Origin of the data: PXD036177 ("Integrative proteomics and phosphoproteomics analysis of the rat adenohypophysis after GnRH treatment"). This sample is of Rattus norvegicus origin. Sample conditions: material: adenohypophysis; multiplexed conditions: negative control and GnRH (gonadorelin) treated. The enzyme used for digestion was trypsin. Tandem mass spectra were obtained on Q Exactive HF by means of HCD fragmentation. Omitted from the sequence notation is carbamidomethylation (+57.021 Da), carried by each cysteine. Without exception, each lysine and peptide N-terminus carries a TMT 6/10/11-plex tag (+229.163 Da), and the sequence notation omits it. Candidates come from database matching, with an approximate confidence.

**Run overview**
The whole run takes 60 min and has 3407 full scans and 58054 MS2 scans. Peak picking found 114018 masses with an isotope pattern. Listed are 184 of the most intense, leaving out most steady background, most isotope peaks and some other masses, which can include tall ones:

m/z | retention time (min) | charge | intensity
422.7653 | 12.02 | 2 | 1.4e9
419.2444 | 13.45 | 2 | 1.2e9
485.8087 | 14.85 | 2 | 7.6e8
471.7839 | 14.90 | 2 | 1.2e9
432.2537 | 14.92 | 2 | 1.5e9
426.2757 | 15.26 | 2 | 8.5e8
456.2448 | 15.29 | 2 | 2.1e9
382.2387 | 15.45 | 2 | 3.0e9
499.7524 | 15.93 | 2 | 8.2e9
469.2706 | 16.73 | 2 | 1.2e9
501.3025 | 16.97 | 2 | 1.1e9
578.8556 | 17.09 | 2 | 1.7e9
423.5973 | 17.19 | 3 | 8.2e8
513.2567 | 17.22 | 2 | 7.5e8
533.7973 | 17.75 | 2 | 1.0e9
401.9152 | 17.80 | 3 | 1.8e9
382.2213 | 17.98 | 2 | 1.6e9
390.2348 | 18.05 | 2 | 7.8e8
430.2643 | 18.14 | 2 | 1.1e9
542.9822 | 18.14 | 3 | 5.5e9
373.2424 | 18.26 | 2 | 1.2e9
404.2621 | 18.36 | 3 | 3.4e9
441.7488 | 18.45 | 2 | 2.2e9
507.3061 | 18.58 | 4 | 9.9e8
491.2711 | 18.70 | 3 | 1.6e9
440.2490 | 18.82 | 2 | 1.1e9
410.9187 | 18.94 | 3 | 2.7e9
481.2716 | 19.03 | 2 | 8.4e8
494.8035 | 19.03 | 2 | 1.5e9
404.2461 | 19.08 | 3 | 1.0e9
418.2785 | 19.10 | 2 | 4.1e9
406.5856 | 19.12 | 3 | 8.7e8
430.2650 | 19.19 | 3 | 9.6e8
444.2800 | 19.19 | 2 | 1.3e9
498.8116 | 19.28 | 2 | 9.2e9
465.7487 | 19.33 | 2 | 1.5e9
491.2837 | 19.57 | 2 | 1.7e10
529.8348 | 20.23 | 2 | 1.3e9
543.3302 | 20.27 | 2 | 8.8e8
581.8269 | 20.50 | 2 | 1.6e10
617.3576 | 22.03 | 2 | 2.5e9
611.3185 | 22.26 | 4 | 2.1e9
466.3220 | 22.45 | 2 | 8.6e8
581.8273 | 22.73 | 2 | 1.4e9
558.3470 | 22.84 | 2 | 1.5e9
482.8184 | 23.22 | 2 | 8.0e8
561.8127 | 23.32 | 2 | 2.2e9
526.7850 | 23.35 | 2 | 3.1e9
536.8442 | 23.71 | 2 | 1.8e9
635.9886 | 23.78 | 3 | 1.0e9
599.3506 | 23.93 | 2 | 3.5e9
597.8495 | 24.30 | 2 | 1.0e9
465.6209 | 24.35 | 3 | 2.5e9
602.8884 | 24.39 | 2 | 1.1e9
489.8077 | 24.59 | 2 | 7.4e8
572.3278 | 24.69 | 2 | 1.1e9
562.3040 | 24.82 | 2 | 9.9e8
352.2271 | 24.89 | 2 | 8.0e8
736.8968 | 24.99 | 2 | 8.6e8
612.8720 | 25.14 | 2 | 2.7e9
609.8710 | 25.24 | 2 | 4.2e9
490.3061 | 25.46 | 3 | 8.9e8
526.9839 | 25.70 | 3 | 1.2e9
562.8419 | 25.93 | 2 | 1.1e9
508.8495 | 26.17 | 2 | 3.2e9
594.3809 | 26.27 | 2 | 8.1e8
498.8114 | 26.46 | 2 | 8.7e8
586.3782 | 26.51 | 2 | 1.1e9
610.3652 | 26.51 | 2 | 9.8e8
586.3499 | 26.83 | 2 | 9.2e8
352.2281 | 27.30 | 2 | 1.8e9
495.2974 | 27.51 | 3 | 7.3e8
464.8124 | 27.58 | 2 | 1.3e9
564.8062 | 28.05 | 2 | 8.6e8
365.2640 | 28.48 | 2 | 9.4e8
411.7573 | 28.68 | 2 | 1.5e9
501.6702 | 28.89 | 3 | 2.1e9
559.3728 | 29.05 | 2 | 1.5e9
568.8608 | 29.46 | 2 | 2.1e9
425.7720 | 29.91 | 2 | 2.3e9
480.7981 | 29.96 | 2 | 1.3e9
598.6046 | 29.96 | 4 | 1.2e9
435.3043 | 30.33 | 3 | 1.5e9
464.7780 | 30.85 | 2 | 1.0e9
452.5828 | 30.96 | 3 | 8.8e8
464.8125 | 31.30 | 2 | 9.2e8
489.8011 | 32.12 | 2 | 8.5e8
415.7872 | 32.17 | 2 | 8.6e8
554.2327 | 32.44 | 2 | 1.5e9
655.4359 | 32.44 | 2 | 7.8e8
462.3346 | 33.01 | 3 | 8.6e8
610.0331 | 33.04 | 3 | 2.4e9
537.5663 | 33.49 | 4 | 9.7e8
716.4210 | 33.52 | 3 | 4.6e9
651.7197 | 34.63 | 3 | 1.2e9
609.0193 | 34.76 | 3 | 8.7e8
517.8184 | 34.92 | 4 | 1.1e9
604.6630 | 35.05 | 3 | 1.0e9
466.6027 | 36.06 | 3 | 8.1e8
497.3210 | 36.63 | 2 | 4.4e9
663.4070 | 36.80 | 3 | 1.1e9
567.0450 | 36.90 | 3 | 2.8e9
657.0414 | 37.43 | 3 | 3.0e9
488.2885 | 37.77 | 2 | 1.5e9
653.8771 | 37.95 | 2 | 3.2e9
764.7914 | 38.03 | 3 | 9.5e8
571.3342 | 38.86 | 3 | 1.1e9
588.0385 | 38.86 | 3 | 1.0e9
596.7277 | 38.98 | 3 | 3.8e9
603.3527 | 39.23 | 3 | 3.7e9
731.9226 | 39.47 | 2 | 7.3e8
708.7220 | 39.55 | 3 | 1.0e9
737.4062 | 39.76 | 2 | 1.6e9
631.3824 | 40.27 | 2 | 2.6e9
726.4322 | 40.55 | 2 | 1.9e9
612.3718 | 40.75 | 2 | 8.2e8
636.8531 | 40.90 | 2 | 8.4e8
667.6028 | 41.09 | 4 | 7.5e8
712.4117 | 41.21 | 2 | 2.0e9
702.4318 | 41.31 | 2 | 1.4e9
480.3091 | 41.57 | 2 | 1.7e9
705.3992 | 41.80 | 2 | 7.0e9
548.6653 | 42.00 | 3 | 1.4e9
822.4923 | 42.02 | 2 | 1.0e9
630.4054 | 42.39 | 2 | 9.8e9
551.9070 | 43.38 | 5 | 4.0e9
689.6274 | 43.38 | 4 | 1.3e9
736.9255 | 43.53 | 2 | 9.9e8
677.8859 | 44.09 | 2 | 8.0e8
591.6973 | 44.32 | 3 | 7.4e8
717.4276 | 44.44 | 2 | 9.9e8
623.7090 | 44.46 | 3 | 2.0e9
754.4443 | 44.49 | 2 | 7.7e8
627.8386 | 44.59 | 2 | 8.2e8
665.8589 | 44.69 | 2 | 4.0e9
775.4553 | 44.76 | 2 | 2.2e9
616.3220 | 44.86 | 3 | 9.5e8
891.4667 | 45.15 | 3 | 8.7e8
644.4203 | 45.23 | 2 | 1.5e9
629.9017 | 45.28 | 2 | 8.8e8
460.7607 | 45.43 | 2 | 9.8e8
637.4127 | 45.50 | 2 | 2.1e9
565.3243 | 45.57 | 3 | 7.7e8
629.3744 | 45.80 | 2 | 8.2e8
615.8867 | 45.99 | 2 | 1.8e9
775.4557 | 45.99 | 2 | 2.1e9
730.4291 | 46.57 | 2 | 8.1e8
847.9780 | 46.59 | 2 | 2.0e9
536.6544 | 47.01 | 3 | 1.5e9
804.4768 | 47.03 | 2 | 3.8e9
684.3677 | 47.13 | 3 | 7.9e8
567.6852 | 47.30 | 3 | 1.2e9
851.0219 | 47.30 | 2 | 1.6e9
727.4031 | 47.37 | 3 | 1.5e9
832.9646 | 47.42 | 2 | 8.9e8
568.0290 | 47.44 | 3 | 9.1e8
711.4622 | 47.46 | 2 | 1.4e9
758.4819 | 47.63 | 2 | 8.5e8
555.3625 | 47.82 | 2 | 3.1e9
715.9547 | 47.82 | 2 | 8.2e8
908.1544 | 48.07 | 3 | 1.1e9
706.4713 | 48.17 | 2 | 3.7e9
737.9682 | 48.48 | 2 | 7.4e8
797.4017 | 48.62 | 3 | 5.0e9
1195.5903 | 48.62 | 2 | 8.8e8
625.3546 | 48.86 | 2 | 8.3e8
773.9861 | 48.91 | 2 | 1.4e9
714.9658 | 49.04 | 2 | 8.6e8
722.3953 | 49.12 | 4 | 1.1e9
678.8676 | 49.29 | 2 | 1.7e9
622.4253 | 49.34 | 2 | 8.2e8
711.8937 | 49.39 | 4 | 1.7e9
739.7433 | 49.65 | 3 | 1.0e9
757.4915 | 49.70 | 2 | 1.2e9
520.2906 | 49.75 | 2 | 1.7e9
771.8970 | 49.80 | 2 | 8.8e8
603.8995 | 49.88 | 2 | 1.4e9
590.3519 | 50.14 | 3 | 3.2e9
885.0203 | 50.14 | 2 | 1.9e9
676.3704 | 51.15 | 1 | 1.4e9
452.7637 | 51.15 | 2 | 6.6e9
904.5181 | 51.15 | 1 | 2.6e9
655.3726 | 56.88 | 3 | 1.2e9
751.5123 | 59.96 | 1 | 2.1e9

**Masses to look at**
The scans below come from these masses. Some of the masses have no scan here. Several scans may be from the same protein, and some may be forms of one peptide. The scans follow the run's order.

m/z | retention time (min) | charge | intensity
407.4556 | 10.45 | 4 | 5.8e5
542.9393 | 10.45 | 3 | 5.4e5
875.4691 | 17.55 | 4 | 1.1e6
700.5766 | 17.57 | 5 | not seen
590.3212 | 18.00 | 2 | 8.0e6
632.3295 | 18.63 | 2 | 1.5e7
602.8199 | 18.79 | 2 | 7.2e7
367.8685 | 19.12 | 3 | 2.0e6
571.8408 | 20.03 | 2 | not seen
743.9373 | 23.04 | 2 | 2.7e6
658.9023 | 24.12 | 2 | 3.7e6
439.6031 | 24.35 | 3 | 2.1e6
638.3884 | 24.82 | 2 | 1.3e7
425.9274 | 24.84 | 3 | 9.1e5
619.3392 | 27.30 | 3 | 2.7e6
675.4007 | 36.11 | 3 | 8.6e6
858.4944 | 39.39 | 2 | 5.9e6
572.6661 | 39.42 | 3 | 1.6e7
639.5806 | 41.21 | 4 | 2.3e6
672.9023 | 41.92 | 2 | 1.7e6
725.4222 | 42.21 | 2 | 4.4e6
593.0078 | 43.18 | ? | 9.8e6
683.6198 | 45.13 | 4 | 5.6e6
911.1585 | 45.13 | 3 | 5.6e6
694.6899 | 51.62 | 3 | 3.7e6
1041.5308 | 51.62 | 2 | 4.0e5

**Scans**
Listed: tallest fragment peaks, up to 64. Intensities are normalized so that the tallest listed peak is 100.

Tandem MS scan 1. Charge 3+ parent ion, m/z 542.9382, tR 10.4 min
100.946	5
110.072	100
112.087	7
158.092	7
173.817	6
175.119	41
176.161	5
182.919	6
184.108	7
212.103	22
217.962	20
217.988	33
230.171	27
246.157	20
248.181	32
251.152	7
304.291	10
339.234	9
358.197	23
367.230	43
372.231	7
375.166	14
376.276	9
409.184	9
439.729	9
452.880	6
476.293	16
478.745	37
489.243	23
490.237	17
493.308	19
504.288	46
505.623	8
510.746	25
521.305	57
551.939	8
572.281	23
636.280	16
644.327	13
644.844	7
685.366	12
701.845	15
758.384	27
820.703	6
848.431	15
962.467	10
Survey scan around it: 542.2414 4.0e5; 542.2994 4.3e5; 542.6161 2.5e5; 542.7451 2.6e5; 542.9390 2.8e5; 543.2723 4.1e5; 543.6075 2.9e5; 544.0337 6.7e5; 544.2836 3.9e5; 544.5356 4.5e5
Ranking:
1) HHPNYLM[Oxidation]ANER | confident
Annotated peaks: 175.119 = y1; 489.243 = y4; 636.280 = y5; 367.230 = b1; 504.288 = b2; 358.197 = b4^2; 439.729 = b5^2; 158.092 = y1-17; 572.281 = y5-64; 685.366 = y6-64; 848.431 = y7-64; 962.467 = y8-64; 339.234 = a1; 476.293 = a2; 375.166 = int PNY; 110.072 = immonium H; 112.087 = immonium R-17; 230.171 = tag ion

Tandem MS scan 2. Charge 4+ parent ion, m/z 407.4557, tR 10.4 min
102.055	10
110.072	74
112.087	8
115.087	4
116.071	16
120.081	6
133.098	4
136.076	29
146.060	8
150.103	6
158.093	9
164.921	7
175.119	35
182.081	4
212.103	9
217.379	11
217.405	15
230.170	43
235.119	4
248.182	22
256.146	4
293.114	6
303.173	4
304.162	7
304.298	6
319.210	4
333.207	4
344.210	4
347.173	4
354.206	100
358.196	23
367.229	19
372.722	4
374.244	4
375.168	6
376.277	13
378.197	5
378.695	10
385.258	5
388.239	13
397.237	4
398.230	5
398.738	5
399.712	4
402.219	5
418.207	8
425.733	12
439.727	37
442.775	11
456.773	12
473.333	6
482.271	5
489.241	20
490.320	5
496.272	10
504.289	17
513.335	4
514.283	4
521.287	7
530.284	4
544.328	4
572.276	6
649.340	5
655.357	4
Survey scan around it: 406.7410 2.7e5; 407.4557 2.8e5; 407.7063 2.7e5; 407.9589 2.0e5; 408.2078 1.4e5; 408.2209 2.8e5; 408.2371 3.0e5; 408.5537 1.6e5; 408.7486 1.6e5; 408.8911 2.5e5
Same neutral mass as scan 1, at another charge and at about the same time. The peaks in common include scan 1's b1, b2, b4^2, b5^2, y1 and y4.
Ranking:
1) HHPNYLM[Oxidation]ANER | confident
Annotated peaks: 175.119 = y1; 304.162 = y2; 418.207 = y3; 489.241 = y4; 367.229 = b1; 504.289 = b2; 358.196 = b4^2; 439.727 = b5^2; 496.272 = b6^2; 158.093 = y1-17; 572.276 = y5-64; 375.168 = int PNY; 102.055 = immonium E; 110.072 = immonium H; 112.087 = immonium R-17; 136.076 = immonium Y; 230.170 = tag ion

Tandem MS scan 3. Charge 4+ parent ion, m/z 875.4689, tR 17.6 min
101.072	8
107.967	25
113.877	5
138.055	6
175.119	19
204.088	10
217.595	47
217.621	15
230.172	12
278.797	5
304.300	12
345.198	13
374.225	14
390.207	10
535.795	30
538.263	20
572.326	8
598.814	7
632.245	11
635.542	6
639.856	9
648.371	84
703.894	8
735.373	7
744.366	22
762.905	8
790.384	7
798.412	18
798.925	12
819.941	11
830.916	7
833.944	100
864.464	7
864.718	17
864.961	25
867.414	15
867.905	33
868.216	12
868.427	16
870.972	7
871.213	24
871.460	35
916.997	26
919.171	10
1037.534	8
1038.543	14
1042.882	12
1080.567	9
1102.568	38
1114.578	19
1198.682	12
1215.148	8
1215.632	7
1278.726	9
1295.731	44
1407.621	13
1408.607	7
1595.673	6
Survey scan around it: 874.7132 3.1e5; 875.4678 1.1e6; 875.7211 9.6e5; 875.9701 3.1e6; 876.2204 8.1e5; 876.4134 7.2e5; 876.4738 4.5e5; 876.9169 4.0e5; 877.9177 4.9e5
Ranking:
1) GSPTPSGTRPTAGQAAPPSQQPPKPQEQSR | fairly confident
Annotated peaks: 175.119 = y1; 390.207 = y3; 744.366 = y6; 1198.682 = y8; 1295.731 = y9; 648.371 = y9^2; 819.941 = y12^2; 916.997 = y14^2; 1080.567 = y18^2; 1215.148 = y21^2; 374.225 = b2; 572.326 = b4; 535.795 = b9^2; 762.905 = b14^2; 833.944 = b16^2; 1038.543 = b20^2; 1102.568 = b21^2; 919.171 = b24^3; 639.856 = y9-17^2; 870.972 = prec-18^4; 871.213 = prec-17^4; 538.263 = int PPSQQ; 101.072 = immonium Q; 230.172 = tag ion; 871.460 = prec-17^4 isotope

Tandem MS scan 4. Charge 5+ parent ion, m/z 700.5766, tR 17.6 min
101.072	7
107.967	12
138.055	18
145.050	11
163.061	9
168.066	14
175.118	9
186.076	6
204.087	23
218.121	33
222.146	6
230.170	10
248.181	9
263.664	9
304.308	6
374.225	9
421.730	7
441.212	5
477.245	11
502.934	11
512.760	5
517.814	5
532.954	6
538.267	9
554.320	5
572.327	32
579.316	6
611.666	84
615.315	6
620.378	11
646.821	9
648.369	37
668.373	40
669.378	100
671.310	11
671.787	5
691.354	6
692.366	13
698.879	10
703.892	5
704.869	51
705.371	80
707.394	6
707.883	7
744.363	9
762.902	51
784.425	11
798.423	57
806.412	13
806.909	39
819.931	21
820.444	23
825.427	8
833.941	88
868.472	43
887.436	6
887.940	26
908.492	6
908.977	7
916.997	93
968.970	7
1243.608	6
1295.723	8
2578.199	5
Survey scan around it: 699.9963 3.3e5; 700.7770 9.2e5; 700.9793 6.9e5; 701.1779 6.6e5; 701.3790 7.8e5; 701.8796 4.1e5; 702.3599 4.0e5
Same neutral mass as scan 3, in a different charge state and at about the same time. Recurring here: that scan's b4, b14^2, b16^2, y1, y6, y9, y9^2 and y14^2.
Ranking:
1) GSPTPSGTRPTAGQAAPPSQQPPKPQEQSR | fairly confident
Annotated peaks: 175.118 = y1; 744.363 = y6; 1295.723 = y9; 648.369 = y9^2; 868.472 = y13^2; 579.316 = y13^3; 916.997 = y14^2; 611.666 = y14^3; 374.225 = b2; 572.327 = b4; 669.378 = b5; 698.879 = b13^2; 762.902 = b14^2; 798.423 = b15^2; 833.941 = b16^2; 703.892 = y10-17^2; 908.492 = y14-17^2; 554.320 = b4-18; 825.427 = b16-17^2; 441.212 = int PSQQ; 538.267 = int PPSQQ; 101.072 = immonium Q; 230.170 = tag ion

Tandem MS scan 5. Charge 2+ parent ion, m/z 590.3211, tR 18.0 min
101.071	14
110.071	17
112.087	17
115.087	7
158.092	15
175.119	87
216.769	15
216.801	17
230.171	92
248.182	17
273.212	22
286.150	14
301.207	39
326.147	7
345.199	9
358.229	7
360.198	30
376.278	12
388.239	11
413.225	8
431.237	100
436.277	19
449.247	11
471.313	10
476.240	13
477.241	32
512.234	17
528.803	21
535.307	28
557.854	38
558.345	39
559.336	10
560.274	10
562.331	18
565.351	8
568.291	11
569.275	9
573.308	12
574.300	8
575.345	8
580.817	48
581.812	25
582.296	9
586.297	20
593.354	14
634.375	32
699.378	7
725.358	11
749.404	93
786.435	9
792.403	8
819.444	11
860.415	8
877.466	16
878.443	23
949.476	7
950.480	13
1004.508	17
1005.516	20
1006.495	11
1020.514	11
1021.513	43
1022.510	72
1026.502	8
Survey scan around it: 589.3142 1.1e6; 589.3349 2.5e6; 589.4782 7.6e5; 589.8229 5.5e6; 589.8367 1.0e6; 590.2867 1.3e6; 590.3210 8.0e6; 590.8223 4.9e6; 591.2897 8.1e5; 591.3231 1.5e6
Ranking:
1) GTFVDQQR | confident
Annotated peaks: 175.119 = y1; 431.237 = y3; 792.403 = y6; 388.239 = b2; 535.307 = b3; 634.375 = b4; 749.404 = b5; 877.466 = b6; 1005.516 = b7; 158.092 = y1-17; 286.150 = y2-17; 413.225 = y3-18; 581.812 = prec-17^2; 101.071 = immonium Q; 112.087 = immonium R-17; 230.171 = tag ion

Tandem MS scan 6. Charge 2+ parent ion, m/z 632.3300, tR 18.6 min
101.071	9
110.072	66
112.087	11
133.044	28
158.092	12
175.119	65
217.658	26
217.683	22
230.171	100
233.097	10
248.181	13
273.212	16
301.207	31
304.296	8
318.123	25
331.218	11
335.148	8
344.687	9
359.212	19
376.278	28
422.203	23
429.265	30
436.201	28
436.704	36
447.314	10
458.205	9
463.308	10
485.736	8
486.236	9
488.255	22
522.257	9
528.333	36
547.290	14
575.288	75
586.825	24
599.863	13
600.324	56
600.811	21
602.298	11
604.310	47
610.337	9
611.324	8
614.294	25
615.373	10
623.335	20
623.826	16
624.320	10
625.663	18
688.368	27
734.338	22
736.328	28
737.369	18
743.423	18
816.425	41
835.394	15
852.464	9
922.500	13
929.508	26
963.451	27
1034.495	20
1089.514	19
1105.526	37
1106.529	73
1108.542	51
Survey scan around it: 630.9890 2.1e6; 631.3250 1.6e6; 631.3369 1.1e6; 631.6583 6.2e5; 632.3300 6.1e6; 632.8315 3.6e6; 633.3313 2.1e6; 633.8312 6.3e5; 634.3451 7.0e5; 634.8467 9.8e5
Ranking:
1) AQVCQLCR | confident
Annotated peaks: 175.119 = y1; 335.148 = y2; 736.328 = y5; 835.394 = y6; 963.451 = y7; 301.207 = b1; 429.265 = b2; 528.333 = b3; 688.368 = b4; 816.425 = b5; 929.508 = b6; 158.092 = y1-17; 318.123 = y2-17; 273.212 = a1; 101.071 = immonium Q; 112.087 = immonium R-17; 133.044 = immonium C(cam); 230.171 = tag ion

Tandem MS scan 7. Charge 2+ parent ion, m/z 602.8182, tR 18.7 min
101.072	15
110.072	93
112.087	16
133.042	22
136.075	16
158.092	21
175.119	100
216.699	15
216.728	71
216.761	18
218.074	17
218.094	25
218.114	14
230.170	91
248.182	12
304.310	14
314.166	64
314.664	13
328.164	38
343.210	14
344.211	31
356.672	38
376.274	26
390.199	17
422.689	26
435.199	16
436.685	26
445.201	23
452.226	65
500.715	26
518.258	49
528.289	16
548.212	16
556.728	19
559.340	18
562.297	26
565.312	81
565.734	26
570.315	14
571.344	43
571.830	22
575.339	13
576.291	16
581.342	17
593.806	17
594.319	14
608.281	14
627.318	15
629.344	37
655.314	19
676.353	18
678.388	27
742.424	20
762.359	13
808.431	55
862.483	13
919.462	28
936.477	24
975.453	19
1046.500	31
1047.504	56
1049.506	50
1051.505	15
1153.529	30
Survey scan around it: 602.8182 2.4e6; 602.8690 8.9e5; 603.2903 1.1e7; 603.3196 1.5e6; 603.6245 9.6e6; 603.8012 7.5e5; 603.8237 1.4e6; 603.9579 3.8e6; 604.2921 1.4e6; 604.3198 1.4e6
Ranking:
1) NVGELCQR | fairly confident
Annotated peaks: 175.119 = y1; 576.291 = y4; 762.359 = y6; 344.211 = b1; 629.344 = b4; 742.424 = b5; 158.092 = y1-17; 593.806 = prec-18^2; 101.072 = immonium Q; 112.087 = immonium R-17; 133.042 = immonium C(cam); 230.170 = tag ion

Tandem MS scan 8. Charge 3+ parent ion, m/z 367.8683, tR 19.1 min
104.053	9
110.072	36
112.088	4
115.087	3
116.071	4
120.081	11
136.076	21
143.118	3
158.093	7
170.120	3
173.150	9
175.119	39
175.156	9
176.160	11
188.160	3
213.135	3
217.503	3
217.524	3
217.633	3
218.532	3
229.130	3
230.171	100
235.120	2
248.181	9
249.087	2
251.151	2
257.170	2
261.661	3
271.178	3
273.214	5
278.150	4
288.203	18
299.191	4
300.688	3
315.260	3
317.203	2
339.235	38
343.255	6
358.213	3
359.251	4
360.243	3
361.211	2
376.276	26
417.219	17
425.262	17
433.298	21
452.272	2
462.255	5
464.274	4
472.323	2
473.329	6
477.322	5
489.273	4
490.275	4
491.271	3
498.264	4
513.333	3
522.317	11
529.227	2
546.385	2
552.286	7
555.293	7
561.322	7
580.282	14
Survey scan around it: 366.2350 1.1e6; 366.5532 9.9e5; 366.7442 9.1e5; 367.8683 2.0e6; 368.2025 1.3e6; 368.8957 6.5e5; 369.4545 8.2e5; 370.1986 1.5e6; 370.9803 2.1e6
Ranking:
1) SSSEGHLR | tentative
Annotated peaks: 175.119 = y1; 288.203 = y2; 425.262 = y3; 213.135 = y3^2; 317.203 = b1; 491.271 = b3; 158.093 = y1-17; 271.178 = y2-17; 464.274 = y4-18; 110.072 = immonium H; 112.088 = immonium R-17; 230.171 = tag ion

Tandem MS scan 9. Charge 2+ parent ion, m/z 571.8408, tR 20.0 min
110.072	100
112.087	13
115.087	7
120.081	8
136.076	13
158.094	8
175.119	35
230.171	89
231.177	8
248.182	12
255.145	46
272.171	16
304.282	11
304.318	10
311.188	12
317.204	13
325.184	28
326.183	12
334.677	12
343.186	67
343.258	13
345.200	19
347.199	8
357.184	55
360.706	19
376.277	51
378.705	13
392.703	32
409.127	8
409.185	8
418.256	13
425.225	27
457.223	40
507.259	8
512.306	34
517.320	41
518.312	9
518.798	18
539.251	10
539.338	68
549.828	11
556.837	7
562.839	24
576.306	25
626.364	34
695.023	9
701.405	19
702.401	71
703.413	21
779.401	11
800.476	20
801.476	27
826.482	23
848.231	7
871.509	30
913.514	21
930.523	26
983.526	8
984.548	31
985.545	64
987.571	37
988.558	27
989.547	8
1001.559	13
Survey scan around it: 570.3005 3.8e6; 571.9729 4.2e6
Ranking:
1) STVPSVAPR | confident
Annotated peaks: 175.119 = y1; 272.171 = y2; 626.364 = y6; 826.482 = y8; 317.204 = b1; 418.256 = b2; 517.320 = b3; 701.405 = b5; 800.476 = b6; 871.509 = b7; 158.094 = y1-17; 255.145 = y2-17; 326.183 = y3-17; 562.839 = prec-18^2; 112.087 = immonium R-17; 230.171 = tag ion; 231.177 = tag ion isotope
Further peaks fit a co-eluting peptide: AM[Oxidation]QHAEVYYK (3+, m/z 571.97): 376.277 = y1; 539.338 = y2; 576.306 = b3; 702.401 = y3; 801.476 = y4; 1001.559 = y6

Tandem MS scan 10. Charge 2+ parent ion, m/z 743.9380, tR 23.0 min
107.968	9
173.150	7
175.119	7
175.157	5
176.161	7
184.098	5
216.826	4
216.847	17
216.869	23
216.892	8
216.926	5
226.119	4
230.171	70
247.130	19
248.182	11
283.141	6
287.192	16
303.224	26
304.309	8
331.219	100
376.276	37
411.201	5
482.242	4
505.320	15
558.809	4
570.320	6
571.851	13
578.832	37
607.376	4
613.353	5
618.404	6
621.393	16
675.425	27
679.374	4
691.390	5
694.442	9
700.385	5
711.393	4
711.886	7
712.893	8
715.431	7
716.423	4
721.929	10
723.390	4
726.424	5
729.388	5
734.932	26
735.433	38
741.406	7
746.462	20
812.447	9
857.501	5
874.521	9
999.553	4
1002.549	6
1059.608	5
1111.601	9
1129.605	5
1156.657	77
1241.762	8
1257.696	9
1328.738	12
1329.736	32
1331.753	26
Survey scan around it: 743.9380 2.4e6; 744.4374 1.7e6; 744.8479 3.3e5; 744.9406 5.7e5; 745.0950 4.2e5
Ranking:
1) TPGQQAGLEK | confident
Annotated peaks: 376.276 = y1; 505.320 = y2; 618.404 = y3; 675.425 = y4; 746.462 = y5; 874.521 = y6; 1059.608 = y8; 1156.657 = y9; 578.832 = y9^2; 331.219 = b1; 613.353 = b4; 741.406 = b5; 812.447 = b6; 1111.601 = b9; 857.501 = y6-17; 570.320 = y9-17^2; 303.224 = a1; 734.932 = prec-18^2; 283.141 = int PGQ; 411.201 = int PGQQ; 230.171 = tag ion; 735.433 = prec-18^2 isotope

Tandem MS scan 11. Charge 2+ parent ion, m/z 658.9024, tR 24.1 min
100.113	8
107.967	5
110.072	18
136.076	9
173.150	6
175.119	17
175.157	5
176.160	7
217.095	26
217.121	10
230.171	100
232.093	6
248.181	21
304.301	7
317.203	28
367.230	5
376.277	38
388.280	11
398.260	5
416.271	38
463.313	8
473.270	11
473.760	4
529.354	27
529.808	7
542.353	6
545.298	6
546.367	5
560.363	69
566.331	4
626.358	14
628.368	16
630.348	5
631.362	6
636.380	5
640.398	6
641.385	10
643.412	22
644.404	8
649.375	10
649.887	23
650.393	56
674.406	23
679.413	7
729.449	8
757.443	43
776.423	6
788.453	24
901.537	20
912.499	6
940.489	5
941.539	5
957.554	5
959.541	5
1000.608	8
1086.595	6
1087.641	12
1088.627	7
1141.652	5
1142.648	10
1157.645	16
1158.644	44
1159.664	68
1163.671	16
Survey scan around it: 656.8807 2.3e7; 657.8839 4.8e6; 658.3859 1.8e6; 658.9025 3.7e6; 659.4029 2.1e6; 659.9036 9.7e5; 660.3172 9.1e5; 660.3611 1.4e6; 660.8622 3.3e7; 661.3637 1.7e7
Ranking:
1) SVLNNPSK | confident
Annotated peaks: 376.277 = y1; 463.313 = y2; 560.363 = y3; 674.406 = y4; 788.453 = y5; 901.537 = y6; 1000.608 = y7; 317.203 = b1; 416.271 = b2; 529.354 = b3; 757.443 = b5; 941.539 = b7; 542.353 = y3-18; 398.260 = b2-18; 388.280 = a2; 729.449 = a5; 649.887 = prec-18^2; 650.393 = prec-17^2; 230.171 = tag ion

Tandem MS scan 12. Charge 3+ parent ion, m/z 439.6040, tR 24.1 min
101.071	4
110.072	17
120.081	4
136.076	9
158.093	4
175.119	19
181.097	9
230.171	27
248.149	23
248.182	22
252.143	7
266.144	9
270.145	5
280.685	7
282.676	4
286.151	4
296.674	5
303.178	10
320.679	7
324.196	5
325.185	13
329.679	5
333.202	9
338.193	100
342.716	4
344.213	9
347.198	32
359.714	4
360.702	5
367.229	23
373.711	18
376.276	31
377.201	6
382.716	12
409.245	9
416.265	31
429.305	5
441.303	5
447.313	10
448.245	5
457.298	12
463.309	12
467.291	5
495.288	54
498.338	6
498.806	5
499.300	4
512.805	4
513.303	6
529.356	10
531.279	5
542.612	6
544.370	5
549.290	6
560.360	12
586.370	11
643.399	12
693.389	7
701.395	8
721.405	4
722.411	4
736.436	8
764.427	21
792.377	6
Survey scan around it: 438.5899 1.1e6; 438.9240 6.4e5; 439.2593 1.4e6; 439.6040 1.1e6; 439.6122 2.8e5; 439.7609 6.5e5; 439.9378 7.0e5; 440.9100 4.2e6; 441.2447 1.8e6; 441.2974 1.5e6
Same neutral mass as scan 11, at another charge and at about the same time. Shared peaks include scan 11's b3, y1, y2 and y3.
Ranking:
1) SVLNNPSK | fairly confident
Annotated peaks: 376.276 = y1; 463.309 = y2; 560.360 = y3; 280.685 = y3^2; 529.356 = b3; 643.399 = b4; 230.171 = tag ion

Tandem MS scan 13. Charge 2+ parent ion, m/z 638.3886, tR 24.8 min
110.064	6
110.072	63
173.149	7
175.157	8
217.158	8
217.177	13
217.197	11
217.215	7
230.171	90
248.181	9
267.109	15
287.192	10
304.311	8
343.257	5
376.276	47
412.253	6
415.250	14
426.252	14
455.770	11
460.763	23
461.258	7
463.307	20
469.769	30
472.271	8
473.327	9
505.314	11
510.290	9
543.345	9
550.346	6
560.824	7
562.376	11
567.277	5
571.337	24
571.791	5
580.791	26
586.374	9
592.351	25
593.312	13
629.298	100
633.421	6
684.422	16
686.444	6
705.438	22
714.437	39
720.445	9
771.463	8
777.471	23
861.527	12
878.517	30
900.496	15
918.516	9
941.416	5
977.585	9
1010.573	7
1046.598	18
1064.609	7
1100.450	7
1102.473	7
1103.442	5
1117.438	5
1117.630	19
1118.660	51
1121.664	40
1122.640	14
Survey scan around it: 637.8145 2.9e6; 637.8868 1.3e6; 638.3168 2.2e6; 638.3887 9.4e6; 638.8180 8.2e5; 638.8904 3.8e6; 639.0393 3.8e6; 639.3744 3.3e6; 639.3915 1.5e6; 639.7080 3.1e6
Ranking:
1) GQGVLSEK | confident
Annotated peaks: 376.276 = y1; 505.314 = y2; 592.351 = y3; 705.438 = y4; 861.527 = y6; 287.192 = b1; 415.250 = b2; 472.271 = b3; 571.337 = b4; 684.422 = b5; 771.463 = b6; 900.496 = b7; 543.345 = a4; 230.171 = tag ion
Further peaks fit a co-eluting peptide: ITAAQHSVTGSAVSK (3+, m/z 639.04): 463.307 = y2; 562.376 = y3; 586.374 = b4; 714.437 = b5; 720.445 = y5; 777.471 = y6; 878.517 = y7; 977.585 = y8; 1064.609 = y9

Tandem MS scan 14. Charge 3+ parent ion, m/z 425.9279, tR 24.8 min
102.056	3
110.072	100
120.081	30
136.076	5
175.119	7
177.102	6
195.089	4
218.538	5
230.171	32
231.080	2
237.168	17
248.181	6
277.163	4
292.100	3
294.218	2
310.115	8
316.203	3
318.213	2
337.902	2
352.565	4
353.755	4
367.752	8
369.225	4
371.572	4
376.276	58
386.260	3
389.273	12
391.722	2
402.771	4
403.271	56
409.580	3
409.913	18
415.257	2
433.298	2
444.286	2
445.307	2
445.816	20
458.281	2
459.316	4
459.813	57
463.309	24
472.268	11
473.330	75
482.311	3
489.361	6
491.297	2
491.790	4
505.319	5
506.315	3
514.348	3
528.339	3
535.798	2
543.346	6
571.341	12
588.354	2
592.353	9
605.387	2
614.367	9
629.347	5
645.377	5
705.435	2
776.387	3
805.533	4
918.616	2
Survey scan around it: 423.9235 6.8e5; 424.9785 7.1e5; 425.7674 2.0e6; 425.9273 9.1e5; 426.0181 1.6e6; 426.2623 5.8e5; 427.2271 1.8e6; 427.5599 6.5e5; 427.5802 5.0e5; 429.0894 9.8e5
Same neutral mass as scan 13, at another charge and at about the same time. Shared peaks include that scan's b3, b4, y1, y2, y3 and y4.
Ranking:
1) GQGVLSEK | fairly confident
Annotated peaks: 376.276 = y1; 505.319 = y2; 592.353 = y3; 705.435 = y4; 472.268 = b3; 571.341 = b4; 543.346 = a4; 102.056 = immonium E; 230.171 = tag ion

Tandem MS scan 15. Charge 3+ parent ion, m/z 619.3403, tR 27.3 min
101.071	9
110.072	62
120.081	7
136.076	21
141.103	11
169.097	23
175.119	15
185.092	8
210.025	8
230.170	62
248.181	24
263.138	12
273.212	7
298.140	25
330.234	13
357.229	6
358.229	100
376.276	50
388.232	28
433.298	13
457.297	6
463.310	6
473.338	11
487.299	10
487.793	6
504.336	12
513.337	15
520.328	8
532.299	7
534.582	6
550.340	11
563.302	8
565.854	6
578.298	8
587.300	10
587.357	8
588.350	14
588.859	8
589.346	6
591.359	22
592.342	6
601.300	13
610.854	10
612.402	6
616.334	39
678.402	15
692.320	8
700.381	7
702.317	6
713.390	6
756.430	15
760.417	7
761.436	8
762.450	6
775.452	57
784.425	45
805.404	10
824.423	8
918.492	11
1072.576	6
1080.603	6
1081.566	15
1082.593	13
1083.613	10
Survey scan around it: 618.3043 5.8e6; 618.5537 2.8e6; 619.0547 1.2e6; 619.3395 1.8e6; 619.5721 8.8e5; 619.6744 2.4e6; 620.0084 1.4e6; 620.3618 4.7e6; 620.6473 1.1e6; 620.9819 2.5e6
Ranking:
1) ASPMPAPAEPSSQK | confident
Annotated peaks: 376.276 = y1; 504.336 = y2; 591.359 = y3; 678.402 = y4; 775.452 = y5; 1072.576 = y8; 616.334 = b4; 713.390 = b5; 784.425 = b6; 1081.566 = b9; 563.302 = y9-18^2; 273.212 = a1; 457.297 = a3; 756.430 = a6; 298.140 = int PAE; 101.071 = immonium Q; 230.170 = tag ion

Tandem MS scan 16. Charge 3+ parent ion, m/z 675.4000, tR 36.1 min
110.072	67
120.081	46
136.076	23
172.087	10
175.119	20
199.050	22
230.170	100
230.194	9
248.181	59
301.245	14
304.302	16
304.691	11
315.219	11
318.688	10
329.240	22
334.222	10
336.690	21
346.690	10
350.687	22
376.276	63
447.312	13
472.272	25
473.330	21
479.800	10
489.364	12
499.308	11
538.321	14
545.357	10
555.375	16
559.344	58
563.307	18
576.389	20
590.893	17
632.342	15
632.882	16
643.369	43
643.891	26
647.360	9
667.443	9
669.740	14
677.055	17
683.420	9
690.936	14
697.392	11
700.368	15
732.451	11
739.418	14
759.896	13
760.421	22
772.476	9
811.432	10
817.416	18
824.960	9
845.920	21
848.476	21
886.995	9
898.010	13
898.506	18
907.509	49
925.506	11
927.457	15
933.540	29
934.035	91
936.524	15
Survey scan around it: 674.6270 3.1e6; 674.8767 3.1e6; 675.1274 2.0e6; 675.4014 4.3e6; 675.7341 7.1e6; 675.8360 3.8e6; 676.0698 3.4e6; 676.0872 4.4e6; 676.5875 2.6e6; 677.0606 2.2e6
Ranking:
1) VTCGIKPASFEK | fairly confident
Annotated peaks: 376.276 = y1; 739.418 = y4; 907.509 = y6; 632.882 = y7^2; 848.476 = y11^2; 329.240 = b1; 760.421 = b5; 559.344 = b6^2; 824.960 = b11^2; 301.245 = a1; 120.081 = immonium F; 230.170 = tag ion

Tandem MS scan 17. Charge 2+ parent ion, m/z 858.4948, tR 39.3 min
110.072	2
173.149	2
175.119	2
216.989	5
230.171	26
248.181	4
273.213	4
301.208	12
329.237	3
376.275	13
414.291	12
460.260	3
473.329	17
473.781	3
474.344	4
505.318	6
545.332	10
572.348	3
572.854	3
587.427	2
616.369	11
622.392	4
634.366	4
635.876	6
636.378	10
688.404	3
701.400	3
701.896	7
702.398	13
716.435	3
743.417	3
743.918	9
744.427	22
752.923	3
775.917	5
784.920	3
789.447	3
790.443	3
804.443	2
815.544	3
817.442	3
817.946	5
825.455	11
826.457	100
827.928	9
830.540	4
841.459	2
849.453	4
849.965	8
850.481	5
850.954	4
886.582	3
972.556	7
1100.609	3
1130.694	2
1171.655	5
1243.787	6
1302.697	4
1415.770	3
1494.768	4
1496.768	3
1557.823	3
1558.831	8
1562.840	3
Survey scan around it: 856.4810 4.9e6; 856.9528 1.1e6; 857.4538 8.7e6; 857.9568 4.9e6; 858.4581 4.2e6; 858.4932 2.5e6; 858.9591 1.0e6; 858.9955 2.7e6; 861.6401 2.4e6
Ranking:
1) AIMAQLPQEEK | confident
Annotated peaks: 376.275 = y1; 505.318 = y2; 634.366 = y3; 972.556 = y6; 1100.609 = y7; 1171.655 = y8; 1302.697 = y9; 1415.770 = y10; 301.208 = b1; 414.291 = b2; 545.332 = b3; 616.369 = b4; 744.427 = b5; 841.459 = y5-18; 273.213 = a1; 716.435 = a5; 230.171 = tag ion
Further peaks fit a co-eluting peptide: KVEAPFIPK (2+, m/z 858.56): 473.329 = y2; 815.544 = b3; 886.582 = b4; 1130.694 = b6; 1243.787 = b7

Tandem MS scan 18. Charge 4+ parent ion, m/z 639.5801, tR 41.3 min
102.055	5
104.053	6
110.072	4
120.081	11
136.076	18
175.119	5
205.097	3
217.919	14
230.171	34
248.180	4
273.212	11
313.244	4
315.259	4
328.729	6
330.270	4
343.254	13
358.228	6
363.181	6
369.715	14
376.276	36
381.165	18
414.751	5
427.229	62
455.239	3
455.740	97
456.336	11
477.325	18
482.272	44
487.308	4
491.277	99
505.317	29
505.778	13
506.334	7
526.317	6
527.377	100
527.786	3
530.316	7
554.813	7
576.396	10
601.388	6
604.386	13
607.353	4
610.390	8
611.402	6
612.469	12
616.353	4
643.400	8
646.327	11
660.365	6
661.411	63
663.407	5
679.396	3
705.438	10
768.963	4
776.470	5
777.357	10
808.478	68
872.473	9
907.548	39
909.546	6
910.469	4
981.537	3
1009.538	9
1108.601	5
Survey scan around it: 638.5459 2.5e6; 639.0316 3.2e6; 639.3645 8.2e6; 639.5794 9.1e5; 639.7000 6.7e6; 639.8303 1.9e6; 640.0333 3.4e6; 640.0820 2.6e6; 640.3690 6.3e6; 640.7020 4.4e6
Ranking:
1) SAEEMYEEMMQKPHK | fairly confident
Annotated peaks: 376.276 = y1; 610.390 = y3; 679.396 = y7^2; 646.327 = b4; 777.357 = b5; 102.055 = immonium E; 104.053 = immonium M; 110.072 = immonium H; 136.076 = immonium Y; 230.171 = tag ion

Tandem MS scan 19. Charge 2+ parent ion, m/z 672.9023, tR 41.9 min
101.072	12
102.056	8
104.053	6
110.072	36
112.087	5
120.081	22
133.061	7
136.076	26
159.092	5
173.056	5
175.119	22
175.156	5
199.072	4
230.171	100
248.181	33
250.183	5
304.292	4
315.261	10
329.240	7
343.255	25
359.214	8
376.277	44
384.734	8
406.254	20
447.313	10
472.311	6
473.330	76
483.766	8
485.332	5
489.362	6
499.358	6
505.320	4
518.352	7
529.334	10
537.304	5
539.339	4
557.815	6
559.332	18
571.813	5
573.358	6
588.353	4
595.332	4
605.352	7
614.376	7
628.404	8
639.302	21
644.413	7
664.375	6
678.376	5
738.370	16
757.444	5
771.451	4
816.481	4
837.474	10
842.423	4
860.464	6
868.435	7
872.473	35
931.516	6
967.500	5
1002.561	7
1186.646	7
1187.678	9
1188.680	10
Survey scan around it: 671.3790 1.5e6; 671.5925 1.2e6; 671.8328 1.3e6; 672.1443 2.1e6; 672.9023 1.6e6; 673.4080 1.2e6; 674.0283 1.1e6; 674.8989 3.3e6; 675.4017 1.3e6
Ranking:
1) LWVEDPK | confident
Annotated peaks: 376.277 = y1; 473.330 = y2; 588.353 = y3; 343.255 = b1; 529.334 = b2; 628.404 = b3; 757.444 = b4; 872.473 = b5; 315.261 = a1; 102.056 = immonium E; 159.092 = immonium W; 230.171 = tag ion

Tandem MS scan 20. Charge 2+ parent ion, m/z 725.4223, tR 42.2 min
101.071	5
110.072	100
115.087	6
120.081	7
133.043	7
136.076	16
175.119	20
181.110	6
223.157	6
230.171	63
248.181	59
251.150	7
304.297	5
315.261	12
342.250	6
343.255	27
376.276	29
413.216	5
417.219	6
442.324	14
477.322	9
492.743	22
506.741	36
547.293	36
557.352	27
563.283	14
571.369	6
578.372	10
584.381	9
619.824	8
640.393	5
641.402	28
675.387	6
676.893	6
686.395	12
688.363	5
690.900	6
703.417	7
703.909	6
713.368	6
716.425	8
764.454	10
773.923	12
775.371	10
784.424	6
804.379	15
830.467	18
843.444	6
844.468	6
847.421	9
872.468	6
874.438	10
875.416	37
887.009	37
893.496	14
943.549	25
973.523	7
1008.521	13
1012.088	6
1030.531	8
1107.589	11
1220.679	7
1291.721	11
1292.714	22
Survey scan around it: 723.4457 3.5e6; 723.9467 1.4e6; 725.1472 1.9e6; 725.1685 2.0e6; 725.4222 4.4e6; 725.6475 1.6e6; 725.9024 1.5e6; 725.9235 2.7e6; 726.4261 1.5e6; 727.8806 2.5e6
Ranking:
1) LVDEWTTK | confident
Annotated peaks: 376.276 = y1; 477.322 = y2; 578.372 = y3; 764.454 = y4; 893.496 = y5; 1008.521 = y6; 1107.589 = y7; 343.255 = b1; 442.324 = b2; 557.352 = b3; 686.395 = b4; 872.468 = b5; 973.523 = b6; 315.261 = a1; 716.425 = prec-18^2; 230.171 = tag ion

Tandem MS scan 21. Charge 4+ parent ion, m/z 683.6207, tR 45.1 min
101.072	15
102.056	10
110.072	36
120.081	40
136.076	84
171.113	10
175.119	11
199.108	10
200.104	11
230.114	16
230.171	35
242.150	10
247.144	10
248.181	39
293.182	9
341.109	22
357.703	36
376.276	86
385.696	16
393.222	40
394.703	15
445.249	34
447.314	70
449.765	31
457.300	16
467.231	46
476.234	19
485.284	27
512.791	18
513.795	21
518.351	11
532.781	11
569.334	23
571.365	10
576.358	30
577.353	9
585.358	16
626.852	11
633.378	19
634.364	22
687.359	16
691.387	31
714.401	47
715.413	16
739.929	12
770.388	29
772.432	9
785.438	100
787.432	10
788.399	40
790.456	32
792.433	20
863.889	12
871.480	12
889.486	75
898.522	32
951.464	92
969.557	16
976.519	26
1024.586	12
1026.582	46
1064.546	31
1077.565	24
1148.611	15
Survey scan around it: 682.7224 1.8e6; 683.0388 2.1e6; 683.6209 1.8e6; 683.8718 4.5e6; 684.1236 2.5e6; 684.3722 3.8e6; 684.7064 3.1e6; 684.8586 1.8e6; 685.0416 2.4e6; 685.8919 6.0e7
Ranking:
1) QVQEAIAGISSAAQATSPTDEAK | confident
Annotated peaks: 376.276 = y1; 447.314 = y2; 576.358 = y3; 691.387 = y4; 792.433 = y5; 889.486 = y6; 445.249 = y6^2; 976.519 = y7; 1077.565 = y8; 1148.611 = y9; 457.300 = b2; 585.358 = b3; 714.401 = b4; 785.438 = b5; 898.522 = b6; 969.557 = b7; 1026.582 = b8; 871.480 = y6-18; 788.399 = y14-17^2; 171.113 = int GI; 199.108 = int PT; 200.104 = int AQ; 230.114 = int SAA; 242.150 = int IAG; 101.072 = immonium Q; 102.056 = immonium E; 230.171 = tag ion

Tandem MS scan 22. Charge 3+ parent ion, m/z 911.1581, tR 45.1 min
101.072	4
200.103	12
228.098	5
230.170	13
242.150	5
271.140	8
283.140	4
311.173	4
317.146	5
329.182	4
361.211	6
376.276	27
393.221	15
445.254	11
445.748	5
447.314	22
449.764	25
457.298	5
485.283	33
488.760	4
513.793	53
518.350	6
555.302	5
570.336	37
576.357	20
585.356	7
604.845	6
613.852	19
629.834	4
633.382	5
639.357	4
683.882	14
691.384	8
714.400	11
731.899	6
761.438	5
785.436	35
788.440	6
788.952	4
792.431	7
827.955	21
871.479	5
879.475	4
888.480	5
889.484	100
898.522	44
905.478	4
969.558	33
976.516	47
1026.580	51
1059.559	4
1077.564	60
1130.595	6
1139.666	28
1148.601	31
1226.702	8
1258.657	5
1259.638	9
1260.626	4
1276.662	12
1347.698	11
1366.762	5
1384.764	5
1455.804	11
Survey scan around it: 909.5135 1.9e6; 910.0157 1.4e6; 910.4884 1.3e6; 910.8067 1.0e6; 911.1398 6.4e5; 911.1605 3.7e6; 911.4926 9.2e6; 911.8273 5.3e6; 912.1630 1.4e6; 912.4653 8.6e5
Same neutral mass as scan 21, in a different charge state and at about the same time. Recurring here: that scan's y2, y3, y4, y5, y6, y7, y8 and y9.
Ranking:
1) QVQEAIAGISSAAQATSPTDEAK | confident
Annotated peaks: 376.276 = y1; 447.314 = y2; 576.357 = y3; 691.384 = y4; 792.431 = y5; 889.484 = y6; 976.516 = y7; 488.760 = y7^2; 1077.564 = y8; 1148.601 = y9; 1276.662 = y10; 1347.698 = y11; 457.298 = b2; 585.356 = b3; 714.400 = b4; 785.436 = b5; 898.522 = b6; 969.558 = b7; 1026.580 = b8; 1139.666 = b9; 1226.702 = b10; 1384.764 = b12; 1455.804 = b13; 871.479 = y6-18; 1059.559 = y8-18; 1130.595 = y9-18; 1258.657 = y10-18; 1259.638 = y10-17; 629.834 = y10-18^2; 1366.762 = b12-18; 905.478 = prec-17^3; 200.103 = int AQ; 242.150 = int IAG; 271.140 = int AAQ; 317.146 = int SSAA; 329.182 = int AGIS; 101.072 = immonium Q; 230.170 = tag ion

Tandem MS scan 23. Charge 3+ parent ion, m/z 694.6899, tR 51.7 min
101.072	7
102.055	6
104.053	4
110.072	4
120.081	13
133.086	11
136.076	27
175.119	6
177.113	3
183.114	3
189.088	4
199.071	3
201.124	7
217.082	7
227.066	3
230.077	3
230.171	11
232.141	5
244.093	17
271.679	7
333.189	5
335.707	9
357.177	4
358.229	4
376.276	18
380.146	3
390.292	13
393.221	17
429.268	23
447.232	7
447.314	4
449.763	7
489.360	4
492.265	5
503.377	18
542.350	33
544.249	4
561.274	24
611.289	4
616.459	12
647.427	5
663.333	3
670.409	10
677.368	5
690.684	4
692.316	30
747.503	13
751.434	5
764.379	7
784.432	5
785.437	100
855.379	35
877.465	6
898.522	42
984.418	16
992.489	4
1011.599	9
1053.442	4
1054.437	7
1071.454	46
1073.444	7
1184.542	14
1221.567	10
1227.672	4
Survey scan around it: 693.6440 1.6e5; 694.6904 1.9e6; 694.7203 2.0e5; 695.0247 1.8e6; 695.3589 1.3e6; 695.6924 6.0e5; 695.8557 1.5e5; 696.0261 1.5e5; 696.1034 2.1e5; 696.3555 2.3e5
Ranking:
1) QALQDLLSEYMNNTGR | confident
Annotated peaks: 175.119 = y1; 232.141 = y2; 333.189 = y3; 447.232 = y4; 561.274 = y5; 692.316 = y6; 855.379 = y7; 984.418 = y8; 1071.454 = y9; 1184.542 = y10; 358.229 = b1; 429.268 = b2; 542.350 = b3; 670.409 = b4; 785.437 = b5; 898.522 = b6; 1011.599 = b7; 1227.672 = b9; 544.249 = y5-17; 1053.442 = y9-18; 1054.437 = y9-17; 183.114 = int LS-18; 189.088 = int SE-28; 199.071 = int SE-18; 201.124 = int LS; 217.082 = int SE; 244.093 = int QD; 357.177 = int LQD; 380.146 = int SEY; 101.072 = immonium Q; 102.055 = immonium E; 104.053 = immonium M; 136.076 = immonium Y; 230.171 = tag ion

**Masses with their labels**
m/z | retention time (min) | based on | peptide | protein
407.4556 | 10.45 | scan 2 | HHPNYLM[Oxidation]ANER | a variant or close relative of Rufy3
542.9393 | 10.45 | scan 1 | HHPNYLM[Oxidation]ANER | a variant or close relative of Rufy3
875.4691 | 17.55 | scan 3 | GSPTPSGTRPTAGQAAPPSQQPPKPQEQSR | Pclo
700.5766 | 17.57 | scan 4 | GSPTPSGTRPTAGQAAPPSQQPPKPQEQSR | Pclo
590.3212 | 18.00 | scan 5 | GTFVDQQR | Rabac1
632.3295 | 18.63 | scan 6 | AQVCQLCR | Rufy3
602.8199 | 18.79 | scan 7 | NVGELCQR | Rabac1
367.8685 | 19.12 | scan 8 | SSSEGHLR (only a guess) | Pclo, if the peptide is right
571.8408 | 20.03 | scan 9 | STVPSVAPR | a variant or close relative of Pclo
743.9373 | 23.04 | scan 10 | TPGQQAGLEK | Pclo
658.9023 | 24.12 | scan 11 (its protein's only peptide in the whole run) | SVLNNPSK | Cacnb1 (or a close relative) (rests on one peptide)
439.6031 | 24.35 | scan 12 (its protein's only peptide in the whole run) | SVLNNPSK | Cacnb1 (or a close relative) (rests on one peptide)
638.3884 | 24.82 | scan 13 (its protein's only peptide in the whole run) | GQGVLSEK | Reep2 (rests on one peptide)
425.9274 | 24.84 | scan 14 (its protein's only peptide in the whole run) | GQGVLSEK | Reep2 (rests on one peptide)
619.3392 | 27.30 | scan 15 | ASPMPAPAEPSSQK | Pclo
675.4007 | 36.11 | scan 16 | VTCGIKPASFEK | Wnk2
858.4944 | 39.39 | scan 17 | AIMAQLPQEEK | Ctnna2
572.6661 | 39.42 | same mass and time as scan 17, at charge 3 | AIMAQLPQEEK | Ctnna2
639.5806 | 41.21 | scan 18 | SAEEMYEEMMQKPHK | Pclo
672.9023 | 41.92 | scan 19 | LWVEDPK | Wnk2
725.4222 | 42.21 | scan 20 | LVDEWTTK | Wnk2
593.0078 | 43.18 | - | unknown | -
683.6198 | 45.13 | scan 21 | QVQEAIAGISSAAQATSPTDEAK | Ctnna2
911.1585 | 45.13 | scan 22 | QVQEAIAGISSAAQATSPTDEAK | Ctnna2
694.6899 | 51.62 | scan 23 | QALQDLLSEYMNNTGR | Ctnna2
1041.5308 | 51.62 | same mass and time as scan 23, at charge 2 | QALQDLLSEYMNNTGR | Ctnna2

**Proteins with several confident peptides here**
- Scans 1, 2 and 6: 2 peptides of RUN and FYVE domain containing 3 (Rufy3, A0A8I6ARF6) or of its close relatives.
- Scans 3, 4, 9, 10, 15 and 18: 5 peptides of Protein piccolo (Pclo, Q9JKS6) or of its close relatives. Scan 8 may belong here too.
- Scans 5 and 7: 2 peptides of Prenylated Rab acceptor protein 1 (Rabac1, O35394). These scans cover residues 46-53 and 59-66 of its 185 residues.
- Scans 16, 19 and 20: 3 peptides of non-specific serine/threonine protein kinase (Wnk2, A0A0G2KAS8). These scans cover residues 409-420, 478-484 and 2070-2077 of its 2153 residues.
- Scans 17, 21, 22 and 23: 3 peptides of Catenin alpha-2 (Ctnna2, A0ABK0LFY4). These scans cover residues 259-281, 353-368 and 683-693 of its 966 residues.